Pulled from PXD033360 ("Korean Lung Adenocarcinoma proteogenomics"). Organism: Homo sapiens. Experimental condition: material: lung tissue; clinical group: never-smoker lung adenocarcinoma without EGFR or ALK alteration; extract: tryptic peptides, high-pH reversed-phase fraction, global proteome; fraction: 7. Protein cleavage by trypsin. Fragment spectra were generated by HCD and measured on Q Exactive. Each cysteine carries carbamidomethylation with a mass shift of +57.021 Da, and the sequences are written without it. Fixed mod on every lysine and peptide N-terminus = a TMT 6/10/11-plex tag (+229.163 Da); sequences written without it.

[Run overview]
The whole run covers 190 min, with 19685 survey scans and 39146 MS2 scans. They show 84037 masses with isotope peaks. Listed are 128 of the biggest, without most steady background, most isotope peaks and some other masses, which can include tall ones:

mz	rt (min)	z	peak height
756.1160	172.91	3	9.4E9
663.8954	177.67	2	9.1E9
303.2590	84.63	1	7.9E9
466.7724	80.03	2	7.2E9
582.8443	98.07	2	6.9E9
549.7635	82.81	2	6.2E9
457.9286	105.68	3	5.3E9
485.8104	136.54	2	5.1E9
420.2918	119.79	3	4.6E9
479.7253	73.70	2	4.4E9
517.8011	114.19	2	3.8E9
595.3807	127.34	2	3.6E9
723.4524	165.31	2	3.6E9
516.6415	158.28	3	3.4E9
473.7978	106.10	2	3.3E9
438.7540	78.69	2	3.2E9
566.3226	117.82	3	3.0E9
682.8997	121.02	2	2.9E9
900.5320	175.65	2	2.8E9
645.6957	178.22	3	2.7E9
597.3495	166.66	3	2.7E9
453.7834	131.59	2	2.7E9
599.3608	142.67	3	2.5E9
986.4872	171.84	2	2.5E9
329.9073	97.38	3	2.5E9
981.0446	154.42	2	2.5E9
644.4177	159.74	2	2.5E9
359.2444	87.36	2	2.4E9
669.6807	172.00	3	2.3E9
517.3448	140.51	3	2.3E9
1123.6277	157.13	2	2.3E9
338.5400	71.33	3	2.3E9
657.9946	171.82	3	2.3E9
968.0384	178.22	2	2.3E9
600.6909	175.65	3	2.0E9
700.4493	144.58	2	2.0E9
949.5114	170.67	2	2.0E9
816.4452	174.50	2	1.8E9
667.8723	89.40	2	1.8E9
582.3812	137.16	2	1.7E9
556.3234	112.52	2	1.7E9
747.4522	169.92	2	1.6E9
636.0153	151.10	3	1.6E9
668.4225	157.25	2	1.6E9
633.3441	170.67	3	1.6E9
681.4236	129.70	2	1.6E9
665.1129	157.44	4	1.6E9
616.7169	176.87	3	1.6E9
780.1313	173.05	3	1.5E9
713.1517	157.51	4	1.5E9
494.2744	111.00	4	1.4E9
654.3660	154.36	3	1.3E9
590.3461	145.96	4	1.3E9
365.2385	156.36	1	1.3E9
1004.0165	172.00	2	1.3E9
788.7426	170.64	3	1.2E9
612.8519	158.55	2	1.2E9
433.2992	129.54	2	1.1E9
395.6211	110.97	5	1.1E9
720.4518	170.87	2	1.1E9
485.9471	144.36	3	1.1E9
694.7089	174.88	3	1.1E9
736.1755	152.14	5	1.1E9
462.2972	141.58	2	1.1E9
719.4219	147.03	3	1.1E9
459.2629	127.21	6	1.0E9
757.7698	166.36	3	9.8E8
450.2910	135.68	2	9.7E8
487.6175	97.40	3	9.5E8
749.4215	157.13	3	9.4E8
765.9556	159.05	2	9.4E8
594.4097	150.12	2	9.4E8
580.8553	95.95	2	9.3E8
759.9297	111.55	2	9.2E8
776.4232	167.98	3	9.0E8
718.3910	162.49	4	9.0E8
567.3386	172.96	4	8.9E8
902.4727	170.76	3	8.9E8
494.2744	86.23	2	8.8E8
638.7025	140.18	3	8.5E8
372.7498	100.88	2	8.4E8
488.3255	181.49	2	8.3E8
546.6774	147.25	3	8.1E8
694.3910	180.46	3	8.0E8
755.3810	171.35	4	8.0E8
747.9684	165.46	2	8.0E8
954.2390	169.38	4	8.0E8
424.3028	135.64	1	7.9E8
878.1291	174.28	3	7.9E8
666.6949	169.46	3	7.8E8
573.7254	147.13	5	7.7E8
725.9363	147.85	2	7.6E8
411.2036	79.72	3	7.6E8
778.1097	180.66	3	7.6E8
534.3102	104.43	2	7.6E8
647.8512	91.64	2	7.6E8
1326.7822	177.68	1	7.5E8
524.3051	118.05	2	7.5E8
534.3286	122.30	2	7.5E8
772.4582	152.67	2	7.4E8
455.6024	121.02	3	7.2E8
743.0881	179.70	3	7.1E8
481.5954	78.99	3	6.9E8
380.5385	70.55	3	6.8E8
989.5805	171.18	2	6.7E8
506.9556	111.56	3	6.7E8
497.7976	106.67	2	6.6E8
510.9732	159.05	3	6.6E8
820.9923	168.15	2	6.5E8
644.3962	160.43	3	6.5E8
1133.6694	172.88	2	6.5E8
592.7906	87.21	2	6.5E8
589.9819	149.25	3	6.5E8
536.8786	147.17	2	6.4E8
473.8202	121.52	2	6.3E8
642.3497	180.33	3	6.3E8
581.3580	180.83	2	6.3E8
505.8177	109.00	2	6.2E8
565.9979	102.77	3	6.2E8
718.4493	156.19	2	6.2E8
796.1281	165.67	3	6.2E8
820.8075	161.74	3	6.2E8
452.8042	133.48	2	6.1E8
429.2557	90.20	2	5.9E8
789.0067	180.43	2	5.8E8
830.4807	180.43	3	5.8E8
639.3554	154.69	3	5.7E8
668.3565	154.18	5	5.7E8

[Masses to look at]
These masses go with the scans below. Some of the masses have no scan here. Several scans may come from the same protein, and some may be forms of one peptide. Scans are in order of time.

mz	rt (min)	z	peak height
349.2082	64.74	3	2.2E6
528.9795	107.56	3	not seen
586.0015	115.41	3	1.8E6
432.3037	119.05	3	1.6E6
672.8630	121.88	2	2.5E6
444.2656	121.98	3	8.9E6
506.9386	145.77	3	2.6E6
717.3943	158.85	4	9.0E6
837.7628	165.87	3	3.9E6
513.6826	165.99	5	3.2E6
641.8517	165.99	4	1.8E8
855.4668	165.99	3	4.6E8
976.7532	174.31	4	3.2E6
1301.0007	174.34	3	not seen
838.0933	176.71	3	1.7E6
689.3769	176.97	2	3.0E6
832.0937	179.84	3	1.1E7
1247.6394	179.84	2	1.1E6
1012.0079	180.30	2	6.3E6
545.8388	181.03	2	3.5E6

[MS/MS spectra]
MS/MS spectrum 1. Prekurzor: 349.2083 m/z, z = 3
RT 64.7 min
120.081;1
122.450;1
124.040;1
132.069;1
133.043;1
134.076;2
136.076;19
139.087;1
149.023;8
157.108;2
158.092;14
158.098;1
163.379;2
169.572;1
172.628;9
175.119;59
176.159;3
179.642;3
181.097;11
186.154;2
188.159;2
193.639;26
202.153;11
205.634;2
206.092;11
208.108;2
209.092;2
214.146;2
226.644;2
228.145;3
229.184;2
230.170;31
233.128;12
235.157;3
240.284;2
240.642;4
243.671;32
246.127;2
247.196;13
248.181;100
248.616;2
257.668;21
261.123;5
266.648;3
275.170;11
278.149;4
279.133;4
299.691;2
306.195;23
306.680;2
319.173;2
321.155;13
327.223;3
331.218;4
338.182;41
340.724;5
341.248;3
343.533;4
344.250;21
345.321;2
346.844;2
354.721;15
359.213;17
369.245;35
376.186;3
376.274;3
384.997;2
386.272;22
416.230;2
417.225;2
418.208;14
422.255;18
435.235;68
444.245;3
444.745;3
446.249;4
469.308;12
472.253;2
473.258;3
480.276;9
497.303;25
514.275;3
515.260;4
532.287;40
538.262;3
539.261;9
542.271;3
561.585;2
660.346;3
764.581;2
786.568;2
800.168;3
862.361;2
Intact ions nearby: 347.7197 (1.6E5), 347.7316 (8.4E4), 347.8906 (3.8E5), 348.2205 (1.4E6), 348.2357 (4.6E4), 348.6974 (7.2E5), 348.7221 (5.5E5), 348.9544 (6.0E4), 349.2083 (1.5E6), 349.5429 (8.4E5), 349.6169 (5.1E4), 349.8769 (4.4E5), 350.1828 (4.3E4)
Identified fragments: {"immonium Y": 136.08, "y1-H2O": 157.11, "y1-NH3": 158.09, "y1": 175.12, "b1^2+": 193.64, "cleaved tag": 230.17, "int(PY-CO)": 233.13, "b3^2+": 257.67, "int(PY)": 261.12, "y4^2+": 266.65, "b4^2+": 306.20, "y2-NH3": 321.16, "y2": 338.18, "prec-NH3^3+": 343.53, "b5^2+": 354.72, "b1": 386.27, "y3-H2O": 417.23, "y3-NH3": 418.21, "y3": 435.24, "b3-NH3": 497.30, "y4-H2O": 514.28, "y4-NH3": 515.26, "y4": 532.29, "y6": 660.35}
Best match: RGAPPYR
Conf.: fairly high

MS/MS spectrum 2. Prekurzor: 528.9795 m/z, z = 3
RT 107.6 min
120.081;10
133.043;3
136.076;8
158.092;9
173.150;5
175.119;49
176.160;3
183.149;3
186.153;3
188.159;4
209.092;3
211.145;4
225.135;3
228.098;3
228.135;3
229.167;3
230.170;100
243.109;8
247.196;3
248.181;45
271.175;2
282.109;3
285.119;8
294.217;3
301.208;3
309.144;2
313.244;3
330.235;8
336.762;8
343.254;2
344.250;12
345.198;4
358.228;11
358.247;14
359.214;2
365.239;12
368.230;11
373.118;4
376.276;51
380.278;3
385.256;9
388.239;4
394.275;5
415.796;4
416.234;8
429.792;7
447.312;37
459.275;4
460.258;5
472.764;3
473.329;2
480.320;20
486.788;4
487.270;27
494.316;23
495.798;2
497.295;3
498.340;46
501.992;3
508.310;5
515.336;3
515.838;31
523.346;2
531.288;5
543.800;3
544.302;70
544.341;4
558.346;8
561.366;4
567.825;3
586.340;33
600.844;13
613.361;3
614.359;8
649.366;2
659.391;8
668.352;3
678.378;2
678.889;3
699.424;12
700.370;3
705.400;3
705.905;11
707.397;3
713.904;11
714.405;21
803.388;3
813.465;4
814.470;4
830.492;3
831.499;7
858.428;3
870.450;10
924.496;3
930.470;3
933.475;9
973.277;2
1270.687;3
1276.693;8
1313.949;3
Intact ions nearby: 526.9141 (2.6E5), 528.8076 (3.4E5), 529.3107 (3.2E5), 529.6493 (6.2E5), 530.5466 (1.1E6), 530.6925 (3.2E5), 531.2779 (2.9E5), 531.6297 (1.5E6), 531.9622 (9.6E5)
Identified fragments: {"immonium C(cam)": 133.04, "y1-NH3": 158.09, "y1": 175.12, "cleaved tag": 230.17, "y2-NH3": 271.18, "a1": 330.24, "b1": 358.23, "b2^2+": 358.25, "y3-NH3": 368.23, "int(PCD)": 373.12, "y3": 385.26, "b4^2+": 486.79, "y4": 498.34, "b5^2+": 544.30, "b6^2+": 600.84, "y5": 613.36, "y8^2+": 614.36, "b7^2+": 649.37, "y7": 870.45}
Best match: QKPCDLPLR
Conf.: high

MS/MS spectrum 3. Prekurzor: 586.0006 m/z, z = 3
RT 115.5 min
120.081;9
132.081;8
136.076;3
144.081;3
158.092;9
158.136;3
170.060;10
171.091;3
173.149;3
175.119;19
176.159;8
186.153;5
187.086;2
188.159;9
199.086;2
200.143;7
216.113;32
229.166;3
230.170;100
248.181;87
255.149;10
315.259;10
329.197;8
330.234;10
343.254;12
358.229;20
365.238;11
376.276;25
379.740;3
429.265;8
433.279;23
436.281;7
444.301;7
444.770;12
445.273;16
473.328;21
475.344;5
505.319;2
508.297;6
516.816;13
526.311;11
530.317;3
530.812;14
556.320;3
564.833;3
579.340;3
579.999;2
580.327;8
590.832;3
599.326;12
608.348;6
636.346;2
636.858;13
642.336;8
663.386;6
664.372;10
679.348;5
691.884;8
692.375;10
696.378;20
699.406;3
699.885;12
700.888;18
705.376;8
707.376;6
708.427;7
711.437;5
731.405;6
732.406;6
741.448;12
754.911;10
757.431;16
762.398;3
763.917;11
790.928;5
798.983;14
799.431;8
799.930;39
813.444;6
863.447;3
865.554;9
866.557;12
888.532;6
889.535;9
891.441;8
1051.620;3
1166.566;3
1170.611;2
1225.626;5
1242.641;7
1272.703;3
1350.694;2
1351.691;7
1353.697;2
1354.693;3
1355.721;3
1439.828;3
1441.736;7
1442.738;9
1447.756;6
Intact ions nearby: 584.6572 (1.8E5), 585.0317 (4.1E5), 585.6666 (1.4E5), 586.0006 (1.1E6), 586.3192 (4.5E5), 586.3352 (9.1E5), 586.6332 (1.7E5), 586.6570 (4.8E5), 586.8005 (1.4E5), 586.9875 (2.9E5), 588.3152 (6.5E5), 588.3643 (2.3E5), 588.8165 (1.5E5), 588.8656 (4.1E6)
Identified fragments: nothing assigned
Best match: unknown

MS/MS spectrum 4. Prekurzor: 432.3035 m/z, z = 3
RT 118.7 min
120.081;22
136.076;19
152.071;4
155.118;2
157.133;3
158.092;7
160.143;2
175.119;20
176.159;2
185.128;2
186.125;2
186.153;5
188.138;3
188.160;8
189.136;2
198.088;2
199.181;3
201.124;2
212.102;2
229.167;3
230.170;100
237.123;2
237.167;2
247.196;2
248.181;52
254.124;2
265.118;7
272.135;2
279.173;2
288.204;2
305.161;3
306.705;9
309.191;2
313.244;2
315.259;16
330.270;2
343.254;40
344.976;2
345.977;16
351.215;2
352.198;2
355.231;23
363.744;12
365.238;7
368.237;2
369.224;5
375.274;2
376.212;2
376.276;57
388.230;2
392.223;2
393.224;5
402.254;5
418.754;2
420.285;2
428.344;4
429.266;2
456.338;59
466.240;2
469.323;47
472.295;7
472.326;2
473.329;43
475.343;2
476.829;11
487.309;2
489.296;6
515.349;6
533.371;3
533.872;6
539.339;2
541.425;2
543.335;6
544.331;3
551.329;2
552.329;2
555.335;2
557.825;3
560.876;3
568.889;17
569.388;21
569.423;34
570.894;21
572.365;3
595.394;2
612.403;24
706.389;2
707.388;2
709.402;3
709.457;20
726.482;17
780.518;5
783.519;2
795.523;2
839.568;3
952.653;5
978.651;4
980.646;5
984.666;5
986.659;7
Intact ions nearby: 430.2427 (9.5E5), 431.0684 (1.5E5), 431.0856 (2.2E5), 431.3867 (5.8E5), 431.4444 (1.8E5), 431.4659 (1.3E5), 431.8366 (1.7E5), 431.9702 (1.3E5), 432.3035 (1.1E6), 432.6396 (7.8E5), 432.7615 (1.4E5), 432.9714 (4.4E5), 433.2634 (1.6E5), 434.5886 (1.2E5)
Identified fragments: {"cleaved tag": 230.17, "y3-NH3^2+": 306.71, "a1": 315.26, "b1": 343.25, "int(PPR)": 351.22, "y4-NH3^2+": 355.23, "y4^2+": 363.74, "y1": 376.28, "y5^2+": 420.29, "a2": 428.34, "b2": 456.34, "y6^2+": 476.83, "y2-NH3": 515.35, "a3": 541.43, "b3": 569.42, "y3-NH3": 612.40, "y4-NH3": 709.46, "y4": 726.48, "y5": 839.57, "y6": 952.65}
Best match: IIIPPRK
Conf.: low

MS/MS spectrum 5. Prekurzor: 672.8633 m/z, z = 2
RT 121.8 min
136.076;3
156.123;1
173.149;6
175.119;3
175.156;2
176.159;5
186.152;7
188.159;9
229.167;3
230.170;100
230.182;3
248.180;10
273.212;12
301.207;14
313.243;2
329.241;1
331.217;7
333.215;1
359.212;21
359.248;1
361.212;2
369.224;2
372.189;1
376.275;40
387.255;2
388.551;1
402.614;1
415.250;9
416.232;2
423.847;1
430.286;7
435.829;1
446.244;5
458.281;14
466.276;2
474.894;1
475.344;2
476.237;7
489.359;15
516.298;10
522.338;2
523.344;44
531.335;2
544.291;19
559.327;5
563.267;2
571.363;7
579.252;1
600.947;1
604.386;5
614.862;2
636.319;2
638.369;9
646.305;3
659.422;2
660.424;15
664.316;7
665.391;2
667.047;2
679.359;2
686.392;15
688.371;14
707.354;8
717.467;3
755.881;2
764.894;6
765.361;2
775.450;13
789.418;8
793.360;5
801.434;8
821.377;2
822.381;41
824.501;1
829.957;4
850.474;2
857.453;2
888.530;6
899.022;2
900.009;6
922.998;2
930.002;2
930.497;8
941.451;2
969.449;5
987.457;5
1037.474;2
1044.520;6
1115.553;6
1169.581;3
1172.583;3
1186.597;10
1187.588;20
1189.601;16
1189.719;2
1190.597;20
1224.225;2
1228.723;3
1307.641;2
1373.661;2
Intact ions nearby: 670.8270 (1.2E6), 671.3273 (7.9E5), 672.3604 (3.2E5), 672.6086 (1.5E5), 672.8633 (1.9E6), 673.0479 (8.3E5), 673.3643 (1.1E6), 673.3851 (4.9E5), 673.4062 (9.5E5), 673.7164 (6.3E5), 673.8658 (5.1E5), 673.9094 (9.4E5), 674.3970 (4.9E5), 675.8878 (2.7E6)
Identified fragments: {"immonium Y": 136.08, "cleaved tag": 230.17, "a1": 273.21, "b1": 301.21, "y1-NH3": 359.25, "y1": 376.28, "a2": 387.26, "b2": 415.25, "a3": 516.30, "y2": 523.34, "b3": 544.29, "y3": 638.37, "a4": 679.36, "b4": 707.35, "y4": 801.43, "b5": 822.38, "a6": 941.45, "b6": 969.45, "y6": 1044.52}
Best match: ANEYDFK
Conf.: high

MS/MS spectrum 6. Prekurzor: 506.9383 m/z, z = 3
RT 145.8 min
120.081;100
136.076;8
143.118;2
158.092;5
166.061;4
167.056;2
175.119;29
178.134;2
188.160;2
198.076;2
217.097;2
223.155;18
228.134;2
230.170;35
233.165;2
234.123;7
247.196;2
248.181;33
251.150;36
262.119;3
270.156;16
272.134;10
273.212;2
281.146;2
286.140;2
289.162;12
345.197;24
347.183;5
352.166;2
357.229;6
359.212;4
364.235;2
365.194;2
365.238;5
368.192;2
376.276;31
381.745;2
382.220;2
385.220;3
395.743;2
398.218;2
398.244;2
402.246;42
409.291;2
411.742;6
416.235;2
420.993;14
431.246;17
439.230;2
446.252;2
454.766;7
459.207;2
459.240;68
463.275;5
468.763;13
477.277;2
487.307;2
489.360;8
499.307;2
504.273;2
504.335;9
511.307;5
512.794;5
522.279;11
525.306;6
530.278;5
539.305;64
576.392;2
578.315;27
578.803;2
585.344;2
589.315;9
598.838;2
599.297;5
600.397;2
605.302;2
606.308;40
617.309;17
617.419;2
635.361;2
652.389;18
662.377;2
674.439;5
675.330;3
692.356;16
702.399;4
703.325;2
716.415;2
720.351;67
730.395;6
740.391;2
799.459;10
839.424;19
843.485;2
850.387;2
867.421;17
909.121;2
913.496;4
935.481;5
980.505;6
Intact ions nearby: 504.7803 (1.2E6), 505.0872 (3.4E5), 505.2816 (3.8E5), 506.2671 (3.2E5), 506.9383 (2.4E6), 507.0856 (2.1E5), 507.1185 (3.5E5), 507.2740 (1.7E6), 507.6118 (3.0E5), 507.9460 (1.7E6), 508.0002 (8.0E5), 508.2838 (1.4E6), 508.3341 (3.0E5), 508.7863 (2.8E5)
Identified fragments: {"immonium F": 120.08, "y1-NH3": 158.09, "y1": 175.12, "int(LH-CO)": 223.16, "int(LN)": 228.13, "cleaved tag": 230.17, "int(NF-CO)": 234.12, "int(LH)": 251.15, "int(NF)": 262.12, "y4^2+": 270.16, "y2-NH3": 272.13, "y2": 289.16, "b1": 345.20, "int(LHL)": 364.24, "int(HLN)": 365.19, "y3-NH3": 385.22, "int(FLH)": 398.22, "y3": 402.25, "a2": 431.25, "b2": 459.24, "int(FLHL)": 511.31, "y4-NH3": 522.28, "y4": 539.31, "a3": 578.32, "b3": 606.31, "y5-NH3": 635.36, "y5": 652.39, "a4": 692.36, "b4-NH3": 703.33, "b4": 720.35, "y6": 799.46, "a5": 839.42, "b5-NH3": 850.39, "b5": 867.42, "y7": 913.50, "b6": 980.51}
Best match: DNFNFLHLNR
Conf.: high

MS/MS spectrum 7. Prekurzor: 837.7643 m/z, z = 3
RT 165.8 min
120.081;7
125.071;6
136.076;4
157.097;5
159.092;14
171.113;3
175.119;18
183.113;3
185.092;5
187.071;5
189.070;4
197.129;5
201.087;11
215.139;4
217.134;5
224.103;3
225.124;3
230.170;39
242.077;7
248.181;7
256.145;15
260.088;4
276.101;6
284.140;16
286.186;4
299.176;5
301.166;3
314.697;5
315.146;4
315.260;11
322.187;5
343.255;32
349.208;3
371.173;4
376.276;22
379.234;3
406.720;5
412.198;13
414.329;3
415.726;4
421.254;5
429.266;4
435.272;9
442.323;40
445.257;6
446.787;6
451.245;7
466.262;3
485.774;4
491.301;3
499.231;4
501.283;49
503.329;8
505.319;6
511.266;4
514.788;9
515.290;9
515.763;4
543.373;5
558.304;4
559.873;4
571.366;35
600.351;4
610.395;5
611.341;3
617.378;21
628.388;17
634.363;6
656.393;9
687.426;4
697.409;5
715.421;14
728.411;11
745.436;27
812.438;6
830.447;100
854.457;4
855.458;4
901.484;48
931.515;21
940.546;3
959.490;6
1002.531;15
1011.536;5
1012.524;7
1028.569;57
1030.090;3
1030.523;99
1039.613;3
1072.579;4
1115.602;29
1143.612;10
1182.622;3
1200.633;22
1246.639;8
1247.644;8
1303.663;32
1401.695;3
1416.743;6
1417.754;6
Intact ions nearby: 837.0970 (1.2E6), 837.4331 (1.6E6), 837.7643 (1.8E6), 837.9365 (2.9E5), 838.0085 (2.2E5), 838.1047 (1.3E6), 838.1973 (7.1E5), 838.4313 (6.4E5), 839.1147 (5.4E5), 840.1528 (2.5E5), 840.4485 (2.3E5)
Identified fragments: {"immonium F": 120.08, "int(SP-CO)": 157.10, "immonium W": 159.09, "int(IG)": 171.11, "y1": 175.12, "int(SP)": 185.09, "int(EG)": 187.07, "int(AE)": 201.09, "cleaved tag": 230.17, "int(GSD-H2O)": 242.08, "int(PW-CO)": 256.15, "int(GSD)": 260.09, "int(PW)": 284.14, "int(WQ)": 315.15, "a1": 315.26, "y2": 322.19, "b1": 343.26, "int(SPW)": 371.17, "int(PWQ)": 412.20, "a2": 414.33, "y3": 435.27, "b2": 442.32, "int(SPWQ)": 499.23, "int(PWQV)": 511.27, "a3": 543.37, "b3": 571.37, "b4": 628.39, "a5": 687.43, "b5-H2O": 697.41, "b5": 715.42, "b6-H2O": 812.44, "b6": 830.45, "b7": 901.48, "a8": 1002.53, "b8-H2O": 1012.52, "b8": 1030.52, "b9": 1143.61, "b10-H2O": 1182.62, "b10": 1200.63, "y10-CH4SO": 1246.64, "y10-CH4SO 13C": 1247.64, "y11-CH4SO": 1303.66, "y12-CH4SO": 1416.74, "y12-CH4SO 13C": 1417.75}
Best match: IVEGSDAEIGM[Oxidation]SPWQVMLFR at M+1
Conf.: low
Alternatives: IVEGSDAEIGMSPWQVM[Oxidation]LFR at M+1 (very low)
The fragments leave the site open.

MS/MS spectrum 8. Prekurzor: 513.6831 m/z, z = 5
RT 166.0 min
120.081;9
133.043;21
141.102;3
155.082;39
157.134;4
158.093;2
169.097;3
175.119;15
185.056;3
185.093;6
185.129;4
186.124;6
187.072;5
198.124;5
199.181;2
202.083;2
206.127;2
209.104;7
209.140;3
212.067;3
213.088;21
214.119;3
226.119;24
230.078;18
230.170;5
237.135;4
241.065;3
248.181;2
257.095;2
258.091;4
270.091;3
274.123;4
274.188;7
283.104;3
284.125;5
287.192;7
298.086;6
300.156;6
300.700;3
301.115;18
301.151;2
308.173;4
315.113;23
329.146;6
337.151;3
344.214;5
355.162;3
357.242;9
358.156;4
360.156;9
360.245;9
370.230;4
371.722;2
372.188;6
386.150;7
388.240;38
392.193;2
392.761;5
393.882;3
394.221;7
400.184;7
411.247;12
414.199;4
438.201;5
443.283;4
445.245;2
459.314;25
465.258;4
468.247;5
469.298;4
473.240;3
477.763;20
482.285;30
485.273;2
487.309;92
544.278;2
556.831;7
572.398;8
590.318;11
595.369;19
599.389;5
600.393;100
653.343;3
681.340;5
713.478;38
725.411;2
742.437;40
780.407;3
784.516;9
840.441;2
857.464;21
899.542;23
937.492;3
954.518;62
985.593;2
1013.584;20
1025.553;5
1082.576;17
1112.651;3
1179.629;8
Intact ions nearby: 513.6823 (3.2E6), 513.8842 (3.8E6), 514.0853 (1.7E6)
Identified fragments: {"immonium F": 120.08, "immonium C(cam)": 133.04, "int(AP-CO)": 141.10, "int(PG)": 155.08, "int(LA-CO)": 157.13, "y1-NH3": 158.09, "int(AP)": 169.10, "y1": 175.12, "int(PD-CO)": 185.09, "int(LA)": 185.13, "int(NV-CO)": 186.12, "int(AD)": 187.07, "int(DN-CO)": 202.08, "y3^2+": 206.13, "int(AH)": 209.10, "int(HV-CO)": 209.14, "int(PD)": 213.09, "int(NV)": 214.12, "int(PGA)": 226.12, "int(DN)": 230.08, "cleaved tag": 230.17, "int(HV)": 237.14, "int(CP)": 258.09, "int(IC)": 274.12, "y2": 274.19, "int(APD)": 284.13, "b1": 287.19, "int(LAD)": 300.16, "int(ADN)": 301.12, "int(AHV)": 308.17, "int(CPG)": 315.11, "int(DNV)": 329.15, "int(PDF)": 360.16, "a2": 360.25, "b2-H2O": 370.23, "y6^2+": 371.72, "int(CPGA)": 386.15, "b2": 388.24, "y11^3+": 393.88, "y3-NH3": 394.22, "int(ADNV)": 400.18, "y3": 411.25, "int(LADN)": 414.20, "int(PGAPD)": 438.20, "a3": 459.31, "y4-NH3": 465.26, "b3-H2O": 469.30, "int(PDFL)": 473.24, "y8^2+": 477.76, "y4": 482.29, "b3": 487.31, "int(PDFLA)": 544.28, "a4": 572.40, "y11^2+": 590.32, "y5": 595.37, "b4": 600.39, "int(PDFLAH)": 681.34, "b5": 713.48, "y6-NH3": 725.41, "y6": 742.44, "b6": 784.52, "y7-NH3": 840.44, "y7": 857.46, "b7": 899.54, "y8-NH3": 937.49, "y8": 954.52, "a8": 985.59, "b8": 1013.58, "y9": 1025.55, "y10": 1082.58, "b9": 1112.65, "y11": 1179.63}
Best match: GTVLLADNVICPGAPDFLAHVR
Conf.: high

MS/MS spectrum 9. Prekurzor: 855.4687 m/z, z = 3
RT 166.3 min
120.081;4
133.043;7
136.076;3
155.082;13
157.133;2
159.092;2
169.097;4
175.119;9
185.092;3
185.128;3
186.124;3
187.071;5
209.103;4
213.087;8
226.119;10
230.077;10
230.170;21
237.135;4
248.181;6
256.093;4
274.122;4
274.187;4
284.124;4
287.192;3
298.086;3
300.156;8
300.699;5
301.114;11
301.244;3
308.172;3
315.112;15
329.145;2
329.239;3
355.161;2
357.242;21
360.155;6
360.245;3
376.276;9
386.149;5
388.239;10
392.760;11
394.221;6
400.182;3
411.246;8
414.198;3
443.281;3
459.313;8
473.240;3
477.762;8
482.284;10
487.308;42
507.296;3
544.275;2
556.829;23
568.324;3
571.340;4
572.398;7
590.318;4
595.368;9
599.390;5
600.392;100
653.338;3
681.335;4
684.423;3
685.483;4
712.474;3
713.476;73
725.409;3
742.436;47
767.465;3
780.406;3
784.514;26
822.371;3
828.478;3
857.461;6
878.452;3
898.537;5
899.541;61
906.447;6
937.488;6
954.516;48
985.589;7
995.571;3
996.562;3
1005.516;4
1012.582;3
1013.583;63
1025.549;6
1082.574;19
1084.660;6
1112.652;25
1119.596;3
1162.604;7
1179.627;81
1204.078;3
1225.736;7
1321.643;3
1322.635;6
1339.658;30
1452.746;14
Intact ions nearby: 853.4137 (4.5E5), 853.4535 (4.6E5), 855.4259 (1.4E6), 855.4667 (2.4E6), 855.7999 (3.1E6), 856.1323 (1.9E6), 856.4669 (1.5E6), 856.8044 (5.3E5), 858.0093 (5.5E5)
Same neutral mass as scan 8, in a different charge state and at about the same time. Recurring here: scan 8's y6, y7, y8, y8^2+, y9, y10, y11 and y11^2+.
Identified fragments: {"immonium F": 120.08, "immonium C(cam)": 133.04, "int(PG)": 155.08, "int(LA-CO)": 157.13, "int(AP)": 169.10, "y1": 175.12, "int(PD-CO)": 185.09, "int(LA)": 185.13, "int(AD)": 187.07, "int(AH)": 209.10, "int(PD)": 213.09, "int(PGA)": 226.12, "int(DN)": 230.08, "cleaved tag": 230.17, "int(HV)": 237.14, "int(IC)": 274.12, "y2": 274.19, "int(APD)": 284.12, "b1": 287.19, "int(LAD)": 300.16, "int(ADN)": 301.11, "int(AHV)": 308.17, "int(CPG)": 315.11, "int(DNV)": 329.15, "int(PDF)": 360.16, "a2": 360.25, "int(CPGA)": 386.15, "b2": 388.24, "y3-NH3": 394.22, "int(ADNV)": 400.18, "y3": 411.25, "int(LADN)": 414.20, "a3": 459.31, "int(PDFL)": 473.24, "y8^2+": 477.76, "y4": 482.28, "b3": 487.31, "int(PDFLA)": 544.28, "a4": 572.40, "y11^2+": 590.32, "y5": 595.37, "b4": 600.39, "int(PDFLAH)": 681.34, "a5": 685.48, "b5": 713.48, "y6-NH3": 725.41, "y6": 742.44, "b6": 784.51, "y7": 857.46, "b7": 899.54, "y8-NH3": 937.49, "y8": 954.52, "a8": 985.59, "b8-H2O": 995.57, "b8-NH3": 996.56, "b8": 1013.58, "y9": 1025.55, "y10": 1082.57, "a9": 1084.66, "b9": 1112.65, "y11-NH3": 1162.60, "y11": 1179.63, "b10": 1225.74, "y12-H2O": 1321.64, "y12-NH3": 1322.64, "y12": 1339.66, "y13": 1452.75}
Best match: GTVLLADNVICPGAPDFLAHVR
Conf.: high

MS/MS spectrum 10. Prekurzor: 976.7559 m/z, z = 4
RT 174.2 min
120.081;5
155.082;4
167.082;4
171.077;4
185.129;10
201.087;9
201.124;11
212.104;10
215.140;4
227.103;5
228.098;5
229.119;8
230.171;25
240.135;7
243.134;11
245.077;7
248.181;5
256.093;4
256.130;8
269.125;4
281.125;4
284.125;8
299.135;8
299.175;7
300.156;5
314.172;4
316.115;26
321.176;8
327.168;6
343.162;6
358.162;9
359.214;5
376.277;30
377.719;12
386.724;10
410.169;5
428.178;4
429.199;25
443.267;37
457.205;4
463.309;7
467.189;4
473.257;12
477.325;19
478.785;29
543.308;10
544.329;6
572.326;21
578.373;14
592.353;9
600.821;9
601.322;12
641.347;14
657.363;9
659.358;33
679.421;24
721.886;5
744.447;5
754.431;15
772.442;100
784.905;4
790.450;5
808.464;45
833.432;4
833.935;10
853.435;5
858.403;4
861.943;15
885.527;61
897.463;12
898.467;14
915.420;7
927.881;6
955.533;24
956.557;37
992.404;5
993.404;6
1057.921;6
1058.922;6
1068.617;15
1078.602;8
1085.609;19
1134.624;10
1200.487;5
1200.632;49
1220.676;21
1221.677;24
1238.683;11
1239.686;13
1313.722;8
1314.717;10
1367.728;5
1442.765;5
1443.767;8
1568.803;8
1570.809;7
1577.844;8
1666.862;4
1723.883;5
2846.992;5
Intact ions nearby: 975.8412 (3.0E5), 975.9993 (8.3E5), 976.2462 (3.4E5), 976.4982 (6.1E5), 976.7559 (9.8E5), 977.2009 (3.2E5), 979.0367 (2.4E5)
Identified fragments: {"immonium F": 120.08, "int(GP)": 155.08, "int(LA)": 185.13, "int(AE)": 201.09, "int(SI)": 201.12, "int(PN)": 212.10, "int(LE-CO)": 215.14, "int(DL)": 229.12, "cleaved tag": 230.17, "int(LE)": 243.13, "int(ED)": 245.08, "int(GPN)": 269.13, "int(PNS-H2O)": 281.13, "int(PNS)": 299.14, "int(LEG)": 300.16, "int(LAE)": 314.17, "int(AED)": 316.12, "int(EDL)": 358.16, "b1": 359.21, "y1": 376.28, "int(PNSE)": 428.18, "int(LAED)": 429.20, "b2": 473.26, "y2": 477.33, "a3": 544.33, "b3": 572.33, "y3": 578.37, "b4-H2O": 641.35, "b4": 659.36, "y4": 679.42, "a5": 744.45, "b5-H2O": 754.43, "b5": 772.44, "y5-H2O": 790.45, "y5": 808.46, "b6": 885.53, "y6": 955.53, "b7": 956.56, "y7": 1068.62, "b8": 1085.61, "b9": 1200.63, "y9-CH4SO": 1238.68, "y9-CH4SO 13C": 1239.69, "b10": 1313.72, "b10 13C": 1314.72, "y10-CH4SO": 1367.73, "b11": 1442.77, "b11 13C": 1443.77, "b13-H2O": 1568.80}
Best match: ENVSILAEDLEGSLASSVAGPNSESM[Oxidation]IFETTTK at M+3
Conf.: medium
Alternatives: ENVSILAEDLEGSLASSVAGP[Oxidation]NSESMIFETTTK at M+3 (very low)
The fragments leave the site open.

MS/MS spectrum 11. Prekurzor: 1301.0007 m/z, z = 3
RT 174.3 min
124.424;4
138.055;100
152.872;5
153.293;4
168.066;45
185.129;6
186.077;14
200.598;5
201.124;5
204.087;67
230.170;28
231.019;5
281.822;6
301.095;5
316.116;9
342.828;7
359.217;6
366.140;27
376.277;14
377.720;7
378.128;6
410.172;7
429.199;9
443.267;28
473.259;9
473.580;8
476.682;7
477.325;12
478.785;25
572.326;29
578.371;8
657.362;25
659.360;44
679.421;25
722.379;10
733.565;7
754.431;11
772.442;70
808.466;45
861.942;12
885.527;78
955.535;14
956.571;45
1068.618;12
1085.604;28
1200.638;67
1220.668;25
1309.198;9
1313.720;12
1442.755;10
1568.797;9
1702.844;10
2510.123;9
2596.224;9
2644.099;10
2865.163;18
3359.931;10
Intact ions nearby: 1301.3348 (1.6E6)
Identified fragments: {"int(LA)": 185.13, "int(SI)": 201.12, "cleaved tag": 230.17, "int(AED)": 316.12, "b1": 359.22, "y1": 376.28, "int(LAED)": 429.20, "b2": 473.26, "y2": 477.33, "b3": 572.33, "y3": 578.37, "b4": 659.36, "y4": 679.42, "b5-H2O": 754.43, "b5": 772.44, "y5": 808.47, "b6": 885.53, "y6": 955.54, "b7": 956.57, "y7": 1068.62, "b8": 1085.60, "b9": 1200.64, "b10": 1313.72, "b11": 1442.76, "b13-H2O": 1568.80}
Best match: ENVSILAEDLEGSLASSVAGPNSESM[Oxidation]IFETTTK
Conf.: fairly high

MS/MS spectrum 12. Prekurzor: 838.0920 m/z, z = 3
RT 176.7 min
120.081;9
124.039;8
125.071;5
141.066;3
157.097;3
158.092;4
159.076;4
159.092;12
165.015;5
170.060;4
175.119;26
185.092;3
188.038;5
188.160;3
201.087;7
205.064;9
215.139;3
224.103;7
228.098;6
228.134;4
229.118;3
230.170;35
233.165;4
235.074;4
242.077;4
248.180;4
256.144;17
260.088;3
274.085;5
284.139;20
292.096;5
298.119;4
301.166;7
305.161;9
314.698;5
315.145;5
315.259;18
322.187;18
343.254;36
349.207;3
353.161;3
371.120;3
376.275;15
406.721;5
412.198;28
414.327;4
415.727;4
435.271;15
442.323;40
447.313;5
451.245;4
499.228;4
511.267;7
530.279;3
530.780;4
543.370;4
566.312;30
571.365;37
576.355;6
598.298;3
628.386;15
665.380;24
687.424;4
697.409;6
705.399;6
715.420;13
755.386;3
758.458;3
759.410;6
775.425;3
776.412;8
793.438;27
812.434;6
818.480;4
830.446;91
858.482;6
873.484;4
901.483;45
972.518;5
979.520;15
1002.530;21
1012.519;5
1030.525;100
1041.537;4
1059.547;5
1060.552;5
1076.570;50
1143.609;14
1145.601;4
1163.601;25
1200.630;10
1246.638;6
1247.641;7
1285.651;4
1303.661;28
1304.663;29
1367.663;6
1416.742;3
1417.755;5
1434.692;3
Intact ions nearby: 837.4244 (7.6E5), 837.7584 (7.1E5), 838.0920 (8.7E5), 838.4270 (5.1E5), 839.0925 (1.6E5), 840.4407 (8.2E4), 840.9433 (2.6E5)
Identified fragments: {"immonium F": 120.08, "int(SP-CO)": 157.10, "y1-NH3": 158.09, "immonium W": 159.09, "y1": 175.12, "int(SP)": 185.09, "int(AE)": 201.09, "int(GM[Oxidation])": 205.06, "int(QV)": 228.13, "int(VE)": 229.12, "cleaved tag": 230.17, "int(M[Oxidation]S)": 235.07, "int(GSD-H2O)": 242.08, "int(PW-CO)": 256.14, "int(GSD)": 260.09, "int(GM[Oxidation]S-H2O)": 274.09, "int(PW)": 284.14, "int(GM[Oxidation]S)": 292.10, "y2-NH3": 305.16, "int(WQ)": 315.15, "a1": 315.26, "y2": 322.19, "b1": 343.25, "int(PWQ)": 412.20, "a2": 414.33, "y3": 435.27, "b2": 442.32, "int(SPWQ)": 499.23, "int(PWQV)": 511.27, "y8-NH3^2+": 530.28, "y8-NH3^2+ 13C": 530.78, "a3": 543.37, "y4": 566.31, "b3": 571.37, "b4": 628.39, "y5": 665.38, "a5": 687.42, "b5-H2O": 697.41, "b5": 715.42, "int(PWQVML)": 755.39, "y6-NH3": 776.41, "y6": 793.44, "b6-H2O": 812.43, "b6": 830.45, "a7": 873.48, "b7": 901.48, "y7": 979.52, "a8": 1002.53, "b8-H2O": 1012.52, "b8": 1030.53, "y8-NH3": 1059.55, "y8-NH3 13C": 1060.55, "y8": 1076.57, "b9": 1143.61, "y9-H2O": 1145.60, "y9": 1163.60, "b10": 1200.63, "y10-CH4SO": 1246.64, "y10-CH4SO 13C": 1247.64, "y11-CH4SO": 1303.66, "y11-CH4SO 13C": 1304.66, "y11": 1367.66, "y12-CH4SO": 1416.74, "y12-CH4SO 13C": 1417.76, "b12": 1434.69}
Best match: IVEGSDAEIGM[Oxidation]SPWQVMLFR at M+2
Conf.: high

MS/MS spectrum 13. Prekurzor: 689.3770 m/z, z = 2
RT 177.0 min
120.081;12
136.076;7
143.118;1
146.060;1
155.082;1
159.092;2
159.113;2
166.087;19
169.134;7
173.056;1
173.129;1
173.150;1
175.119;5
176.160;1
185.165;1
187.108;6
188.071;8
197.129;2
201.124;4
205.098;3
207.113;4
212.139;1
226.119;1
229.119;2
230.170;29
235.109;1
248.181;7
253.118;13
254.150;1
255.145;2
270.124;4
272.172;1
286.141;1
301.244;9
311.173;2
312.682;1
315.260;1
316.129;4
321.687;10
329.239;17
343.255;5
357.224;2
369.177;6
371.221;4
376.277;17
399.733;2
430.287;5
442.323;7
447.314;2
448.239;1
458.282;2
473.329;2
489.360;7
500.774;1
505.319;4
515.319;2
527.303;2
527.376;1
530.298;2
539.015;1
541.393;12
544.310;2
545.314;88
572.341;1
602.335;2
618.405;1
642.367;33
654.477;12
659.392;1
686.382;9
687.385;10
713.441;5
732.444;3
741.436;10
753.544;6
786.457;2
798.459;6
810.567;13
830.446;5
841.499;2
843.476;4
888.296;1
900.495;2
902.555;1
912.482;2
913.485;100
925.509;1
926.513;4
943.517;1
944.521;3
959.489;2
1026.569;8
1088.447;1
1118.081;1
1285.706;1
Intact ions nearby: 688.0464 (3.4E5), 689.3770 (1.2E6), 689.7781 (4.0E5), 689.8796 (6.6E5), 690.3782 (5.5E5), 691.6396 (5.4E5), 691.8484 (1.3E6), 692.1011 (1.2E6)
Identified fragments: {"immonium F": 120.08, "int(VS-CO)": 159.11, "y1": 166.09, "int(PV-CO)": 169.13, "int(GD)": 173.06, "int(VS)": 187.11, "int(PV)": 197.13, "int(DI-CO)": 201.12, "int(DI)": 229.12, "cleaved tag": 230.17, "y2-H2O": 235.11, "y2": 253.12, "int(PVG)": 254.15, "int(GDI)": 286.14, "a1": 301.24, "b1": 329.24, "int(DPVG)": 369.18, "b2": 430.29, "b3-H2O": 527.30, "b3": 545.31, "b4": 642.37, "a5": 713.44, "b5": 741.44, "b6": 798.46, "b7": 913.49, "b8": 1026.57}
Best match: VTDPVGDIVSF
Conf.: high

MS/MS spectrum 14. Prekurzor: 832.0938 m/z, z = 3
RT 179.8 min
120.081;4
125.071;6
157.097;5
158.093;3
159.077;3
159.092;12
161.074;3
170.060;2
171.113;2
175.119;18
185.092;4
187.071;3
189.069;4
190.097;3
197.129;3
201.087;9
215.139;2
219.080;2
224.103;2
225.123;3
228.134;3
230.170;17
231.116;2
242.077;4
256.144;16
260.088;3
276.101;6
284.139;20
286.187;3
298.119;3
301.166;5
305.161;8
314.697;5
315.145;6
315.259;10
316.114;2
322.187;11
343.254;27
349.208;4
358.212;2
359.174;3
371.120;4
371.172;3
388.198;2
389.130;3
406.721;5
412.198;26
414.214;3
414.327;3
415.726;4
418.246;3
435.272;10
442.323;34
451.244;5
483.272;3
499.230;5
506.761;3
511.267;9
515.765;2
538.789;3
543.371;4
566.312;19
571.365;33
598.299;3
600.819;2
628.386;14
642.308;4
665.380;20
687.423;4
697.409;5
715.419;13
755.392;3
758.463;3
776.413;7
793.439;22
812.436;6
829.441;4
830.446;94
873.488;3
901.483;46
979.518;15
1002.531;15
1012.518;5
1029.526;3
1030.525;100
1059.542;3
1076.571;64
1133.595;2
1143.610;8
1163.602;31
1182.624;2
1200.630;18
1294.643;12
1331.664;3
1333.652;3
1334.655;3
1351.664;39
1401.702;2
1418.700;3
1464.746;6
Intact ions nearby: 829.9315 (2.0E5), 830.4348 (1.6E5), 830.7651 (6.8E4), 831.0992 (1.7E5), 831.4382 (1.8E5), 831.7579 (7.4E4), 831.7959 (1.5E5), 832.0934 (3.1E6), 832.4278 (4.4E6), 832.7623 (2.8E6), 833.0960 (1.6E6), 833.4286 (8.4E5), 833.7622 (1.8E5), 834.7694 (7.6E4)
Identified fragments: {"immonium F": 120.08, "int(SP-CO)": 157.10, "y1-NH3": 158.09, "int(EG-CO)": 159.08, "immonium W": 159.09, "int(GM-CO)": 161.07, "int(IG)": 171.11, "y1": 175.12, "int(SP)": 185.09, "int(EG)": 187.07, "int(GM)": 189.07, "int(AE)": 201.09, "int(MS)": 219.08, "int(QV)": 228.13, "cleaved tag": 230.17, "int(VM)": 231.12, "int(GSD-H2O)": 242.08, "int(PW-CO)": 256.14, "int(GSD)": 260.09, "int(GMS)": 276.10, "int(PW)": 284.14, "y2-NH3": 305.16, "int(WQ)": 315.15, "a1": 315.26, "int(DAE)": 316.11, "y2": 322.19, "b1": 343.25, "int(QVM)": 359.17, "int(SPW)": 371.17, "int(EGSD)": 389.13, "int(PWQ)": 412.20, "int(WQV)": 414.21, "a2": 414.33, "y3-NH3": 418.25, "y3": 435.27, "b2": 442.32, "int(SPWQ)": 499.23, "int(PWQV)": 511.27, "y8^2+": 538.79, "a3": 543.37, "y4": 566.31, "b3": 571.37, "b4": 628.39, "int(PWQVM)": 642.31, "y5": 665.38, "a5": 687.42, "b5-H2O": 697.41, "b5": 715.42, "int(PWQVML)": 755.39, "y6-NH3": 776.41, "y6": 793.44, "b6-H2O": 812.44, "b6": 830.45, "a7": 873.49, "b7": 901.48, "y7": 979.52, "a8": 1002.53, "b8-H2O": 1012.52, "b8": 1030.53, "y8-NH3": 1059.54, "y8": 1076.57, "b9": 1143.61, "y9": 1163.60, "b10-H2O": 1182.62, "b10": 1200.63, "y10": 1294.64, "b11": 1331.66, "y11-H2O": 1333.65, "y11-H2O 13C": 1334.66, "y11": 1351.66, "b12": 1418.70, "y12": 1464.75}
Best match: IVEGSDAEIGMSPWQVMLFR
Conf.: high

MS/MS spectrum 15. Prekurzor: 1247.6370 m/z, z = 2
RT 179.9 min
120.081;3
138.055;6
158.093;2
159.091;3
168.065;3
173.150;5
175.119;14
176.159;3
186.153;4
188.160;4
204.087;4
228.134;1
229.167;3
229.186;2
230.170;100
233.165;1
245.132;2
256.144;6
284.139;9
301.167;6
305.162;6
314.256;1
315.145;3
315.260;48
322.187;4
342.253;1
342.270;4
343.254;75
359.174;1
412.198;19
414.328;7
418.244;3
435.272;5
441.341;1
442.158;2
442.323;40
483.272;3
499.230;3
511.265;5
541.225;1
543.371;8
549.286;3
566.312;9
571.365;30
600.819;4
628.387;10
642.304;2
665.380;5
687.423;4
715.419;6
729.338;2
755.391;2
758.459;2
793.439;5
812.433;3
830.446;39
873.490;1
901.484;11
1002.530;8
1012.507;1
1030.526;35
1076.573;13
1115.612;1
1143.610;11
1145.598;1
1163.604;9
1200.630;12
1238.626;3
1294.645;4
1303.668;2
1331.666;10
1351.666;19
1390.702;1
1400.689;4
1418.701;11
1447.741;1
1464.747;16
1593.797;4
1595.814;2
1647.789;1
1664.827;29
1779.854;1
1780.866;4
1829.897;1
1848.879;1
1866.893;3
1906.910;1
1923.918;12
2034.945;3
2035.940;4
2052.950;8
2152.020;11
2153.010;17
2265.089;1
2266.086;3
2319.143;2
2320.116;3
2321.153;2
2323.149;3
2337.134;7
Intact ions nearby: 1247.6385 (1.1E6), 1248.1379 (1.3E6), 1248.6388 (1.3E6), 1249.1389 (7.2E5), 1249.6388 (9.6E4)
Same neutral mass as scan 14, at another charge and at about the same time. The peaks in common include that scan's y4, y5, y6, y8, y9, y10, y11 and y12.
Identified fragments: {"immonium F": 120.08, "y1-NH3": 158.09, "immonium W": 159.09, "y1": 175.12, "int(QV)": 228.13, "cleaved tag": 230.17, "int(ML)": 245.13, "int(PW-CO)": 256.14, "int(PW)": 284.14, "y2-NH3": 305.16, "int(WQ)": 315.15, "a1": 315.26, "y2": 322.19, "b1": 343.25, "int(QVM)": 359.17, "int(PWQ)": 412.20, "a2": 414.33, "y3-NH3": 418.24, "y3": 435.27, "b2": 442.32, "int(SPWQ)": 499.23, "int(PWQV)": 511.27, "a3": 543.37, "y4-NH3": 549.29, "y4": 566.31, "b3": 571.37, "b4": 628.39, "int(PWQVM)": 642.30, "y5": 665.38, "a5": 687.42, "b5": 715.42, "int(PWQVML)": 755.39, "y6": 793.44, "b6-H2O": 812.43, "b6": 830.45, "a7": 873.49, "b7": 901.48, "a8": 1002.53, "b8-H2O": 1012.51, "b8": 1030.53, "y8": 1076.57, "a9": 1115.61, "b9": 1143.61, "y9-H2O": 1145.60, "y9": 1163.60, "b10": 1200.63, "prec-H2O^2+": 1238.63, "y10": 1294.65, "a11": 1303.67, "b11": 1331.67, "y11": 1351.67, "a12": 1390.70, "b12-H2O": 1400.69, "b12": 1418.70, "y12": 1464.75, "y13": 1593.80, "y14-NH3": 1647.79, "y14": 1664.83, "y15": 1779.85, "b15": 1829.90, "y16-H2O": 1848.88, "y16": 1866.89, "y17": 1923.92, "y18-H2O": 2034.95, "y18-NH3": 2035.94, "y18": 2052.95, "y19": 2152.02, "y19 13C": 2153.01}
Best match: IVEGSDAEIGMSPWQVMLFR
Conf.: high

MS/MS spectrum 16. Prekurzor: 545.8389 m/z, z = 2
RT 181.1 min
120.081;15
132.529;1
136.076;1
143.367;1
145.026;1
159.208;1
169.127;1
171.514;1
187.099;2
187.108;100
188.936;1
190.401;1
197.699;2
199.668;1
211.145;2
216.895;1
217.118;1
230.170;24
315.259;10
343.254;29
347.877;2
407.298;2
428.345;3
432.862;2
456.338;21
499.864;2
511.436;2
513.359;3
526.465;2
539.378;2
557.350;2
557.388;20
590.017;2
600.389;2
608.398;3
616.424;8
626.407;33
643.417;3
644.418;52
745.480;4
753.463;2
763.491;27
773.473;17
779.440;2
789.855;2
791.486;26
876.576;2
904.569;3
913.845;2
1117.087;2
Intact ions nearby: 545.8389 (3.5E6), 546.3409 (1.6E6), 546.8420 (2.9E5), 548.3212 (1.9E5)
Identified fragments: {"immonium F": 120.08, "y2": 187.11, "int(LP)": 211.15, "cleaved tag": 230.17, "a1": 315.26, "b1": 343.25, "a2": 428.35, "b2": 456.34, "b3-H2O": 539.38, "b3": 557.39, "a4": 616.42, "b4-H2O": 626.41, "b4": 644.42, "a5": 763.49, "b5-H2O": 773.47, "b5": 791.49, "a6": 876.58, "b6": 904.57}
Best match: LLTSFLPA
Conf.: high

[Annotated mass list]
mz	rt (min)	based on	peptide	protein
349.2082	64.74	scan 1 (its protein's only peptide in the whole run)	RGAPPYR	MST1R (rests on one peptide)
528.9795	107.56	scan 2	QKPCDLPLR	IGF2BP3
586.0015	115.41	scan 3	unassigned	-
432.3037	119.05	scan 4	IIIPPRK (uncertain)	-
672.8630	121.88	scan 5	ANEYDFK	NUP133
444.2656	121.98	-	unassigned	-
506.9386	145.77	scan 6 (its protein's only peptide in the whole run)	DNFNFLHLNR	ATAD2 (rests on one peptide)
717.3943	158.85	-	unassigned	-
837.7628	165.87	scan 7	IVEGSDAEIGM[Oxidation]SPWQVMLFR at M+1 (site uncertain)	F2
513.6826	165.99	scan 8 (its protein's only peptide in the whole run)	GTVLLADNVICPGAPDFLAHVR	COMT (rests on one peptide)
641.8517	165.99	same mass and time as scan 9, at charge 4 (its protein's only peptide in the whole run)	GTVLLADNVICPGAPDFLAHVR	COMT (rests on one peptide)
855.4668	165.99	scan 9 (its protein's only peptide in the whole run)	GTVLLADNVICPGAPDFLAHVR	COMT (rests on one peptide)
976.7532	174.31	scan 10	ENVSILAEDLEGSLASSVAGPNSESM[Oxidation]IFETTTK at M+3 (site uncertain)	NUP133
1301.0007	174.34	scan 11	ENVSILAEDLEGSLASSVAGPNSESM[Oxidation]IFETTTK	NUP133
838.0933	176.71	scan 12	IVEGSDAEIGM[Oxidation]SPWQVMLFR at M+2	F2
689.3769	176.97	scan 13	VTDPVGDIVSF	FAF2
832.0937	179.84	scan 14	IVEGSDAEIGMSPWQVMLFR	F2
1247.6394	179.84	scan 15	IVEGSDAEIGMSPWQVMLFR	F2
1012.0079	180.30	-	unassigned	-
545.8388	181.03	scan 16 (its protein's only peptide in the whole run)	LLTSFLPA	SLC3A2 (rests on one peptide)

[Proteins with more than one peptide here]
- Scans 5, 10 and 11: 2 peptides of Nuclear pore complex protein Nup133 (NUP133, Q8WUM0). These scans cover residues 477-509 and 1043-1049 of its 1156 residues.